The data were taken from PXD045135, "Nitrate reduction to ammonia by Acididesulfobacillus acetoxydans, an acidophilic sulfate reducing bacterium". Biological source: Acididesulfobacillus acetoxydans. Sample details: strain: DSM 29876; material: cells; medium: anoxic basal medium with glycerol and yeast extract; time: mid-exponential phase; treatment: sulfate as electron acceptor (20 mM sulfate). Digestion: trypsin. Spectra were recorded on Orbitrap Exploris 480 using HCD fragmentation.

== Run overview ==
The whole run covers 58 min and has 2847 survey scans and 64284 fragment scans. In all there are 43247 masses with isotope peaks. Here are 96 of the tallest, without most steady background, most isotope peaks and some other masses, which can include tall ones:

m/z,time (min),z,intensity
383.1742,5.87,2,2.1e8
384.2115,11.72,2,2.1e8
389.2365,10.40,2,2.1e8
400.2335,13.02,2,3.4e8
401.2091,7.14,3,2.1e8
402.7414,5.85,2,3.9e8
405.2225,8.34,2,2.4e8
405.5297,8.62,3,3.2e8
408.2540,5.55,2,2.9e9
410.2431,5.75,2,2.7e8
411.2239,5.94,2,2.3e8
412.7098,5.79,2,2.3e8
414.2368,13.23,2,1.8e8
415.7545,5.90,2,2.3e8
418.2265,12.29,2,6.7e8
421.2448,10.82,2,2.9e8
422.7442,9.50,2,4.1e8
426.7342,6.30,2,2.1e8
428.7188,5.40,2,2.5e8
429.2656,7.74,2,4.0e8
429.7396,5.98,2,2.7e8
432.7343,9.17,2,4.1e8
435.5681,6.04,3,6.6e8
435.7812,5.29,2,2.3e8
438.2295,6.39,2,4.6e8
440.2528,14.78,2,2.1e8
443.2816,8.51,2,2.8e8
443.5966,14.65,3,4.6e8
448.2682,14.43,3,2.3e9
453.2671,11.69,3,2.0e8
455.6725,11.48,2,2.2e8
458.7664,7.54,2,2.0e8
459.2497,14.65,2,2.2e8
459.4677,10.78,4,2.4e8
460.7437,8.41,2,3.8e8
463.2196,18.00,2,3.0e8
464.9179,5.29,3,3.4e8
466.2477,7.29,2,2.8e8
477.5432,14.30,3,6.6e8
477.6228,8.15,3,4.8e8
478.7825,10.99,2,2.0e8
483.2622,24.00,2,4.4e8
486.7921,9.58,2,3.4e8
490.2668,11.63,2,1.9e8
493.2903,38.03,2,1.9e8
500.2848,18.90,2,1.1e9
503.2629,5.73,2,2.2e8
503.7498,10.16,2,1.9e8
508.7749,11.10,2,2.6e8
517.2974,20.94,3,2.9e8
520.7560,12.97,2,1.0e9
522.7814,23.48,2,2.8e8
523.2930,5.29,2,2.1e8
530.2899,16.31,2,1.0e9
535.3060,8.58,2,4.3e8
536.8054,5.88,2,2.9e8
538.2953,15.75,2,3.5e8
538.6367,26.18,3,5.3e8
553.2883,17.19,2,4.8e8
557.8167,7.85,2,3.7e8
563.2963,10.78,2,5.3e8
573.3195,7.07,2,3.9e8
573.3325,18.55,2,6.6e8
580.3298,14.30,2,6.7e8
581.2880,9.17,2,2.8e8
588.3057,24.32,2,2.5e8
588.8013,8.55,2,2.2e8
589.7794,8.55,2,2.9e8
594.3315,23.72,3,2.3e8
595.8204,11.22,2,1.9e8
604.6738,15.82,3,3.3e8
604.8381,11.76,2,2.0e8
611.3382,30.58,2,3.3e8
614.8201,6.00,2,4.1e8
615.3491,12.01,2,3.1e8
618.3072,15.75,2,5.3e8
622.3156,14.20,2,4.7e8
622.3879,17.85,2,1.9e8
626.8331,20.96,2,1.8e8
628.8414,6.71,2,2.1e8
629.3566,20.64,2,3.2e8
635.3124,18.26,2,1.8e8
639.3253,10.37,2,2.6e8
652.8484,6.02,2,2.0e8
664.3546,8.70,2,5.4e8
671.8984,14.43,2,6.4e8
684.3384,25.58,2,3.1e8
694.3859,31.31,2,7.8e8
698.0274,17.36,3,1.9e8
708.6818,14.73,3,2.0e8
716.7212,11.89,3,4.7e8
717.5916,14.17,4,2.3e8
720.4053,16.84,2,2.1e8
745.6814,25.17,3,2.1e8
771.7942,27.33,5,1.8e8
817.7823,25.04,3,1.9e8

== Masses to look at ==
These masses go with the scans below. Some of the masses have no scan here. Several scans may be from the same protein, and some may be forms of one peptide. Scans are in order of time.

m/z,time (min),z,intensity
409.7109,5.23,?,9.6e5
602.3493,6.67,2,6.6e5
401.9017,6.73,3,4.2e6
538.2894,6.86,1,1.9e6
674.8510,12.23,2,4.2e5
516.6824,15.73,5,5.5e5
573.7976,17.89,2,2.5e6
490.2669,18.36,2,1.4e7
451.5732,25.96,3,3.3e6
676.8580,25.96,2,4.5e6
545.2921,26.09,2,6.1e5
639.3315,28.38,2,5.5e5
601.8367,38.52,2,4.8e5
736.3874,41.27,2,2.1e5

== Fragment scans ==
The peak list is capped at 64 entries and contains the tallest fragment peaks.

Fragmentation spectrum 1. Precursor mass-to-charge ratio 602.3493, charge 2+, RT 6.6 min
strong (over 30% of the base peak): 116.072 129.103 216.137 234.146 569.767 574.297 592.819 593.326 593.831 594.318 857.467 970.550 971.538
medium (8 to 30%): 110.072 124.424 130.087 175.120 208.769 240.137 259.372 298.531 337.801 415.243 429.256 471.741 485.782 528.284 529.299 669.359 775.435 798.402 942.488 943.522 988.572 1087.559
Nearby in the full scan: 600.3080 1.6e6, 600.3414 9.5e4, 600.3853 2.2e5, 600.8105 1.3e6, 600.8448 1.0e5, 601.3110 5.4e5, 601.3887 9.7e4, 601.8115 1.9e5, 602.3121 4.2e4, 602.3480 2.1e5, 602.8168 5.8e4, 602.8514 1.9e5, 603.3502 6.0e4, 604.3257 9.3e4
Peak annotations: 234.146 -> y2+ +SK; 775.435 -> y7+; 988.572 -> y9+ +GR; 216.137 -> b2+ +SK; 429.256 -> b4+ +GR; 857.467 -> b8+; 970.550 -> b9+ +L; 485.782 -> b9++; 529.299 -> b10++ +S; 129.103 -> y1-H2O+; 130.087 -> y1-NH3+; 971.538 -> y9-NH3+; 593.831 -> parent-NH3++
Candidate: SKGRPPAYLSK [near certain]

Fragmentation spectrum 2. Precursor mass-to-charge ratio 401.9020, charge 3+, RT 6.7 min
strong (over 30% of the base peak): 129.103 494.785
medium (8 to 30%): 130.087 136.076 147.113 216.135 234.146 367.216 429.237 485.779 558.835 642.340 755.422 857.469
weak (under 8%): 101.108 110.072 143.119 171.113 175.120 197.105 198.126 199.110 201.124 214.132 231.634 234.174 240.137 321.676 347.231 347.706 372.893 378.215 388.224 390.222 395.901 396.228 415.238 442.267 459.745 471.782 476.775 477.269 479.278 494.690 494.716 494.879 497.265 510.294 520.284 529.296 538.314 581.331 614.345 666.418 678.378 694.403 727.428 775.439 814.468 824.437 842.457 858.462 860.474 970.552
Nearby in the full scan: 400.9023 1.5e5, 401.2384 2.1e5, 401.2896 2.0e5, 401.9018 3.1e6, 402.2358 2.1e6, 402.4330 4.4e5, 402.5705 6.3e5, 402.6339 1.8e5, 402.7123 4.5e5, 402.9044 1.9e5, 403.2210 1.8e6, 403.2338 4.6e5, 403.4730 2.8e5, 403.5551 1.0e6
Same neutral mass as scan 1, in a different charge state and at about the same time. Recurring here: scan 1's b2+, b8+, b9+, b9++, b10++, y2+ and y7+.
Peak annotations: 147.113 -> y1+ +K; 234.146 -> y2+ +S; 347.231 -> y3+ +L; 510.294 -> y4+ +Y; 581.331 -> y5+ +A; 775.439 -> y7+ +PP; 388.224 -> y7++; 494.785 -> y9++ +GR; 558.835 -> y10++ +K; 372.893 -> y10+++; 216.135 -> b2+ +SK; 694.403 -> b7+; 347.706 -> b7++; 857.469 -> b8+ +Y; 429.237 -> b8++; 970.552 -> b9+ +L; 485.779 -> b9++; 529.296 -> b10++ +S; 129.103 -> y1-H2O+; 130.087 -> y1-NH3+; 198.126 -> b2-H2O+; 199.110 -> b2-NH3+; 476.775 -> b9-H2O++; 477.269 -> b9-NH3++; 395.901 -> parent-H2O+++; 396.228 -> parent-NH3+++; 201.124 -> int LS; 214.132 -> int GR; 101.108 -> immonium K; 136.076 -> immonium Y
Candidate: SKGRPPAYLSK [near certain]

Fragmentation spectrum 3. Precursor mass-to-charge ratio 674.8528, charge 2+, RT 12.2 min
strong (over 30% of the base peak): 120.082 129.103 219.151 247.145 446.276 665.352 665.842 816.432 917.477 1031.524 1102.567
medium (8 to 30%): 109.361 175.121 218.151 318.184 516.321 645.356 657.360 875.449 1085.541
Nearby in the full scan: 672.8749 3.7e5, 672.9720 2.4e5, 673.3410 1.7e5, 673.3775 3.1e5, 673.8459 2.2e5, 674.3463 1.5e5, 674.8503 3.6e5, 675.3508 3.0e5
Peak annotations: 218.151 -> y2+ +AK; 516.321 -> y5+ +GQI; 645.356 -> y6+ +E; 816.432 -> y8+ +GN; 917.477 -> y9+ +T; 1031.524 -> y10+ +N; 1102.567 -> y11+ +A; 247.145 -> b2+ +VF; 318.184 -> b3+ +A; 129.103 -> y1-H2O+; 1085.541 -> y11-NH3+; 219.151 -> a2+; 665.842 -> parent-H2O++; 120.082 -> immonium F
Candidate: VFANTGNEGQIAK [near certain]

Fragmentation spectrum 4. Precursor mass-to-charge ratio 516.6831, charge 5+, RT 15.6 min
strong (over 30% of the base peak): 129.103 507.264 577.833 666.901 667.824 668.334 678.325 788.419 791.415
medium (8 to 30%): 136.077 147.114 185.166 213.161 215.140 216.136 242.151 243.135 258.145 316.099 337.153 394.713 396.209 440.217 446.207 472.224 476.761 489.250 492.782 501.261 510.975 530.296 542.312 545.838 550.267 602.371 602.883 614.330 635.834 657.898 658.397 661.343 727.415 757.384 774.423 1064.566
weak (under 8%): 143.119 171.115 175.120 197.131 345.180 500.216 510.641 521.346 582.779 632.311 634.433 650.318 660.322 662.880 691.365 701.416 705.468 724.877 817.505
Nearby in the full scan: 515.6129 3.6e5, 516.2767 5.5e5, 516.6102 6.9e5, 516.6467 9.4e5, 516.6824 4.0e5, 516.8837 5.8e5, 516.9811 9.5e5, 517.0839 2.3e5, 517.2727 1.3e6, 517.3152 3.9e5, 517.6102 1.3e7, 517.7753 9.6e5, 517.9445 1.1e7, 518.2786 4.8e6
Peak annotations: 147.114 -> y1+ +K; 757.384 -> y7+; 492.782 -> y9++ +VK; 542.312 -> y10++ +V; 577.833 -> y11++ +A; 662.880 -> y13++ +GL; 129.103 -> y1-H2O+; 258.145 -> y5-H2O++; 440.217 -> b4-H2O+
Candidate: EAKEPESGKDALGLAVVKHSGETVK [very likely]
Likely also present: SKELAGKEALFKVK (3+, m/z 516.65): 216.136 -> b2+; 345.180 -> b3+; 521.346 -> y4+; 634.433 -> y5+; 705.468 -> y6+

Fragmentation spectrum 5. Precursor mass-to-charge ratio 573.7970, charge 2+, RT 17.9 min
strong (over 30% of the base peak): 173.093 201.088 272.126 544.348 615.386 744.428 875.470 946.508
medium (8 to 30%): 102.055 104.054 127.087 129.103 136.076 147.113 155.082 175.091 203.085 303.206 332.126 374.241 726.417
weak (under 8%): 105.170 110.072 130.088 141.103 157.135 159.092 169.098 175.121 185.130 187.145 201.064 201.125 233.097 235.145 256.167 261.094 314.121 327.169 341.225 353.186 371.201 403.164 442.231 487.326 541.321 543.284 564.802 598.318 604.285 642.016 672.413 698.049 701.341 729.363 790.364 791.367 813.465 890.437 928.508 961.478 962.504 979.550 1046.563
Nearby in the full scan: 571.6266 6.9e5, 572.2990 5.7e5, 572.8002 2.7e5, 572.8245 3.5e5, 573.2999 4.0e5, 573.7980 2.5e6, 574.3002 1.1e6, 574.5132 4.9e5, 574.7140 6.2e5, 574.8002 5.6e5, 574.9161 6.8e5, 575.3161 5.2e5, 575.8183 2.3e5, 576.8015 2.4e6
Peak annotations: 147.113 -> y1+ +K; 303.206 -> y3+ +GV; 374.241 -> y4+ +A; 487.326 -> y5+ +L; 544.348 -> y6+ +G; 615.386 -> y7+ +A; 744.428 -> y8+ +E; 875.470 -> y9+ +M; 946.508 -> y10+ +A; 201.088 -> b2+ +AE; 272.126 -> b3+ +A; 403.164 -> b4+ +M; 129.103 -> y1-H2O+; 130.088 -> y1-NH3+; 726.417 -> y8-H2O+; 173.093 -> a2+; 157.135 -> int LA-CO; 175.091 -> int AM-CO; 185.130 -> int LA; 203.085 -> int AM; 233.097 -> int ME-CO; 261.094 -> int ME; 102.055 -> immonium E; 104.054 -> immonium M
Candidate: AEAMEAGLAGVK [near certain]

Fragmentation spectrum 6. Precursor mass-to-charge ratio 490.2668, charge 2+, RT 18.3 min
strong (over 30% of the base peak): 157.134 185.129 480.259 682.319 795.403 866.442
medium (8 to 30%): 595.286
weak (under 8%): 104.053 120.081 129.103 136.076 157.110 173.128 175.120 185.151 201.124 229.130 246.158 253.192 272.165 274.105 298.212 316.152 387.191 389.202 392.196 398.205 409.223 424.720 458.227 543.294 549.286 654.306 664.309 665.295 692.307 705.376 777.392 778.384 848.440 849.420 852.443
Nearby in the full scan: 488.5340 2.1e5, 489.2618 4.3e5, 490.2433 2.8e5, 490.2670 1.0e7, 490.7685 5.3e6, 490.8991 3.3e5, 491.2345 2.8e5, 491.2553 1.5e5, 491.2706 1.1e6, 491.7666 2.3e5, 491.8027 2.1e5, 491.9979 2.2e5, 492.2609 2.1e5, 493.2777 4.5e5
Peak annotations: 175.120 -> y1+ +R; 246.158 -> y2+ +A; 409.223 -> y3+ +Y; 480.259 -> y4+ +A; 595.286 -> y5+ +D; 682.319 -> y6+ +S; 795.403 -> y7+ +L; 398.205 -> y7++; 866.442 -> y8+ +A; 185.129 -> b2+ +IA; 298.212 -> b3+ +L; 157.110 -> y1-H2O+; 229.130 -> y2-NH3+; 392.196 -> y3-NH3+; 664.309 -> y6-H2O+; 665.295 -> y6-NH3+; 777.392 -> y7-H2O+; 778.384 -> y7-NH3+; 389.202 -> y7-H2O++; 849.420 -> y8-NH3+; 424.720 -> y8-H2O++; 157.134 -> a2+; 173.128 -> int LS-CO; 201.124 -> int LS; 274.105 -> int SDA; 316.152 -> int LSD; 387.191 -> int ALSD; 136.076 -> immonium Y
Candidate: IALSDAYAR [near certain]

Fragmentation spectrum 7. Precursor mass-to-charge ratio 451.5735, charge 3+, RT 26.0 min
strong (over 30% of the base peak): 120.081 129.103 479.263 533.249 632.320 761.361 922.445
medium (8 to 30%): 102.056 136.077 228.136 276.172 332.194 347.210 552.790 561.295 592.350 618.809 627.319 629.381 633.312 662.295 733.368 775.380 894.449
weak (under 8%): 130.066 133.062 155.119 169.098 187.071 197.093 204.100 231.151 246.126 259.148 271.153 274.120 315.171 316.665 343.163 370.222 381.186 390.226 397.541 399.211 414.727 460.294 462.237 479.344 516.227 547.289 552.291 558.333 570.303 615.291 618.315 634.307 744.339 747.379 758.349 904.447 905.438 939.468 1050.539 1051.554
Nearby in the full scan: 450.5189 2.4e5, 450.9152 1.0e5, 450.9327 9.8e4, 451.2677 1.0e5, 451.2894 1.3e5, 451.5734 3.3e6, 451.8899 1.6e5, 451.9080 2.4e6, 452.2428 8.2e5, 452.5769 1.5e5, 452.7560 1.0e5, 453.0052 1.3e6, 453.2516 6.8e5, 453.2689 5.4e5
Peak annotations: 133.062 -> y1+ +N; 204.100 -> y2+ +A; 332.194 -> y3+ +K; 479.263 -> y4+ +F; 592.350 -> y5+ +L; 570.303 -> y9++; 627.319 -> y10++ +N; 370.222 -> b3+ +VNR; 259.148 -> b4++ +F; 632.320 -> b5+ +D; 316.665 -> b5++; 761.361 -> b6+ +E; 381.186 -> b6++; 187.071 -> y2-NH3+; 315.171 -> y3-NH3+; 462.237 -> y4-NH3+; 561.295 -> y9-H2O++; 618.315 -> y10-H2O++; 618.809 -> y10-NH3++; 197.093 -> b2-NH3+; 615.291 -> b5-NH3+; 744.339 -> b6-NH3+; 733.368 -> a6+; 271.153 -> int NR; 276.172 -> int FK; 347.210 -> int FKA; 460.294 -> int LFKA; 533.249 -> int NRFD; 102.056 -> immonium E; 120.081 -> immonium F
Candidate: VNRFDELFKAN [near certain]

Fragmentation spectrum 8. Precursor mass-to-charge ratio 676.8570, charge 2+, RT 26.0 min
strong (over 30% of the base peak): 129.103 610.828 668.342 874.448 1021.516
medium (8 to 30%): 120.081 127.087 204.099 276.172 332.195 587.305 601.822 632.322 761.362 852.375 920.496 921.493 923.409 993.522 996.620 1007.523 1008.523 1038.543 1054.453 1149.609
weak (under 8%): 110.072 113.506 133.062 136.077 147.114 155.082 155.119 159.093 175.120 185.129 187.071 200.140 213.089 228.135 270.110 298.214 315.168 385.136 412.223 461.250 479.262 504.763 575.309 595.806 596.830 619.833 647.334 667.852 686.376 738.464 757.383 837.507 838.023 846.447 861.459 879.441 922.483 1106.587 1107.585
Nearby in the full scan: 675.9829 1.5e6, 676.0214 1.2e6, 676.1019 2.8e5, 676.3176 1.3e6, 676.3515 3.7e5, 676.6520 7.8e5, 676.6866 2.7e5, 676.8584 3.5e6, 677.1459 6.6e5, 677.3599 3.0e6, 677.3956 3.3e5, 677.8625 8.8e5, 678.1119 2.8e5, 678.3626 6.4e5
Same neutral mass as scan 7, in a different charge state and at about the same time. The peaks in common include that scan's b5+, b6+, y1+, y2+, y3+ and y4+.
Peak annotations: 133.062 -> y1+ +N; 204.099 -> y2+ +A; 332.195 -> y3+ +K; 479.262 -> y4+ +F; 632.322 -> b5+; 761.362 -> b6+ +E; 874.448 -> b7+ +L; 1021.516 -> b8+ +F; 1149.609 -> b9+ +K; 575.309 -> b9++; 610.828 -> b10++ +A; 187.071 -> y2-NH3+; 315.168 -> y3-NH3+; 461.250 -> y4-H2O+; 601.822 -> b10-H2O++; 846.447 -> a7+; 993.522 -> a8+; 667.852 -> parent-H2O++; 668.342 -> parent-NH3++; 200.140 -> int KA; 276.172 -> int FK; 120.081 -> immonium F
Candidate: VNRFDELFKAN [near certain]
Likely also present: GPDDEGYWVSPHVAFGHR (3+, m/z 675.98): 155.082 -> b2+; 175.120 -> y1+; 270.110 -> b3+; 385.136 -> b4+; 587.305 -> y5+; 686.376 -> y6+; 920.496 -> y8+; 1007.523 -> y9+; 1106.587 -> y10+

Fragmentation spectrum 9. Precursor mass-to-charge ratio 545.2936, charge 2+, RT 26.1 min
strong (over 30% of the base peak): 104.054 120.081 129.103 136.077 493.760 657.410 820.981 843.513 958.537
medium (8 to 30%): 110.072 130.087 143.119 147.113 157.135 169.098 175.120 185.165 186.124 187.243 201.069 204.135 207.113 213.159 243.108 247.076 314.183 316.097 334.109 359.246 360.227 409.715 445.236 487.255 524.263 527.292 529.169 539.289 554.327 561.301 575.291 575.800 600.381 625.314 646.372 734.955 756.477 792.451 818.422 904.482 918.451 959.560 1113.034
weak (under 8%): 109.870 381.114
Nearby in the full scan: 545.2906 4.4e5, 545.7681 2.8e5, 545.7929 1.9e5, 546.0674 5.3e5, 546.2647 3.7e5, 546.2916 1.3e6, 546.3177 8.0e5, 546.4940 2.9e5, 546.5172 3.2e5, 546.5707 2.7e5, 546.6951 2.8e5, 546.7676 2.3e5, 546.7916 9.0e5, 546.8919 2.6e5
Peak annotations: 175.120 -> y1+ +R; 359.246 -> y3+ +LA; 600.381 -> y5+ +QL; 657.410 -> y6+ +G; 756.477 -> y7+ +V; 843.513 -> y8+ +S; 958.537 -> y9+ +D; 247.076 -> b2+ +MD; 334.109 -> b3+ +S; 316.097 -> b3-H2O+; 104.054 -> immonium M
Candidate: MDSVGQLLAR [near certain]

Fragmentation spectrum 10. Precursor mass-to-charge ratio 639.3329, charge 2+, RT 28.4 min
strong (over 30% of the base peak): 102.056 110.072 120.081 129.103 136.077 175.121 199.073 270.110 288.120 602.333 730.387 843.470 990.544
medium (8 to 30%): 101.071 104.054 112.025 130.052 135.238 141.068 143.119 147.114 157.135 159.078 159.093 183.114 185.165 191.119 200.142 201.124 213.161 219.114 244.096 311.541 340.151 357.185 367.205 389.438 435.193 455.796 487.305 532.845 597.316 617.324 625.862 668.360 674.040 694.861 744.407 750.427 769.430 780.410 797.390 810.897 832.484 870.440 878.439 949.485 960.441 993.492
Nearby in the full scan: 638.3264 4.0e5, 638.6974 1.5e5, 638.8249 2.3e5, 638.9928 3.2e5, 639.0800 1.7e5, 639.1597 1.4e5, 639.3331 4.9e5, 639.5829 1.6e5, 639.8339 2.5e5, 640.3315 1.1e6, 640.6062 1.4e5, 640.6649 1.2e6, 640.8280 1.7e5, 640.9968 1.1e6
Peak annotations: 175.121 -> y1+ +R; 487.305 -> y4+ +LAQ; 602.333 -> y5+ +D; 730.387 -> y6+ +Q; 843.470 -> y7+ +I; 990.544 -> y8+ +F; 288.120 -> b3+ +DTA; 435.193 -> b4+ +F; 357.185 -> y3-NH3+; 199.073 -> b2-H2O+; 270.110 -> b3-H2O+; 101.071 -> immonium Q; 120.081 -> immonium F
Candidate: DTAFIQDLAQR [near certain]

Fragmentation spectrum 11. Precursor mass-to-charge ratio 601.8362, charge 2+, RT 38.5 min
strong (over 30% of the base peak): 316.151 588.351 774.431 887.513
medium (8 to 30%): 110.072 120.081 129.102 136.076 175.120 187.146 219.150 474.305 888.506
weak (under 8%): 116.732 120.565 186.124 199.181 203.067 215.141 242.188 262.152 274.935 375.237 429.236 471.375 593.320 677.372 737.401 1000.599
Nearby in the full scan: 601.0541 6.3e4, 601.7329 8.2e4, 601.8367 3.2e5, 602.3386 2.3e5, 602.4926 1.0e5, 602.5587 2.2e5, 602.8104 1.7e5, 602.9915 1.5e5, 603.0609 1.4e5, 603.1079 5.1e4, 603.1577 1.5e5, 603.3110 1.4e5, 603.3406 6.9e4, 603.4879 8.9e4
Peak annotations: 175.120 -> y1+ +R; 262.152 -> y2+ +S; 375.237 -> y3+ +L; 474.305 -> y4+ +V; 588.351 -> y5+ +N; 774.431 -> y6+ +W; 887.513 -> y7+ +L; 1000.599 -> y8+ +L; 203.067 -> b2+ +SD; 316.151 -> b3+ +L; 429.236 -> b4+ +L; 593.320 -> parent-NH3++
Candidate: SDLLWNVLSR [near certain]

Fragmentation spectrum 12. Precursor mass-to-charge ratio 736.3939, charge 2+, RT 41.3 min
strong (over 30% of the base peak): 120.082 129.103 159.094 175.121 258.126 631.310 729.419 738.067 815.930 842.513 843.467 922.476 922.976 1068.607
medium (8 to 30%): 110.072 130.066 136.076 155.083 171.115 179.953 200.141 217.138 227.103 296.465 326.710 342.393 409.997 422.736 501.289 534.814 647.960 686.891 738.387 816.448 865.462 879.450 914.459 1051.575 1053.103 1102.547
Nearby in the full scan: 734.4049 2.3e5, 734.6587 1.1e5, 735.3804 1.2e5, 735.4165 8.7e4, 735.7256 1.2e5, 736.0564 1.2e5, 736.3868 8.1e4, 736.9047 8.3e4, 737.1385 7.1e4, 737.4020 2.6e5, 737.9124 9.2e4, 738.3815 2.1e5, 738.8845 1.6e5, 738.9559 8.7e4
Peak annotations: none made
Candidate: no reliable match

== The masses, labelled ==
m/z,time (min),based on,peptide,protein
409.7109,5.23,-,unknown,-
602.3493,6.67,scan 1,SKGRPPAYLSK,"CRISPR-associated protein Cas10/Cmr2, subtype III-B (A0A8S0XCT3)"
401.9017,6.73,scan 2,SKGRPPAYLSK,"CRISPR-associated protein Cas10/Cmr2, subtype III-B (A0A8S0XCT3)"
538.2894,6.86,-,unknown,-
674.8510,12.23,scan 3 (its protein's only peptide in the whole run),VFANTGNEGQIAK,DUF218 domain containing protein (A0A8S0WA39) (rests on one peptide)
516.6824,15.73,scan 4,EAKEPESGKDALGLAVVKHSGETVK,"CRISPR-associated protein Cas10/Cmr2, subtype III-B (A0A8S0XCT3)"
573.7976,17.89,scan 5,AEAMEAGLAGVK,Methyltetrahydrofolate:corrinoid/iron-sulfur protein methyltransferase (A0A8S0W2D1)
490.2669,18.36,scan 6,IALSDAYAR,"CRISPR-associated protein Cas10/Cmr2, subtype III-B (A0A8S0XCT3)"
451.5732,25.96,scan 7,VNRFDELFKAN,Uncharacterized protein (A0A8S0WI72)
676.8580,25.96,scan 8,VNRFDELFKAN,Uncharacterized protein (A0A8S0WI72)
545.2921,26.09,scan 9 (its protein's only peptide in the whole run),MDSVGQLLAR,Helix-turn-helix domain (A0A8S0WI15) (rests on one peptide)
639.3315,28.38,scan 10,DTAFIQDLAQR,Methyltetrahydrofolate:corrinoid/iron-sulfur protein methyltransferase (A0A8S0W2D1)
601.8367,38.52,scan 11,SDLLWNVLSR,"CRISPR-associated protein Cas10/Cmr2, subtype III-B (A0A8S0XCT3)"
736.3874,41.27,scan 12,unknown,-

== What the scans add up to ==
- Scans 1, 2, 4, 6 and 11: 4 peptides of CRISPR-associated protein Cas10/Cmr2, subtype III-B (DEACI_0433, A0A8S0XCT3). These scans cover residues 177-187, 240-248, 440-464 and 548-557 of its 592 residues.
- Scans 5 and 10: 2 peptides of Methyltetrahydrofolate:corrinoid/iron-sulfur protein methyltransferase (DEACI_1271, A0A8S0W2D1). These scans cover residues 23-33 and 79-90 of its 265 residues.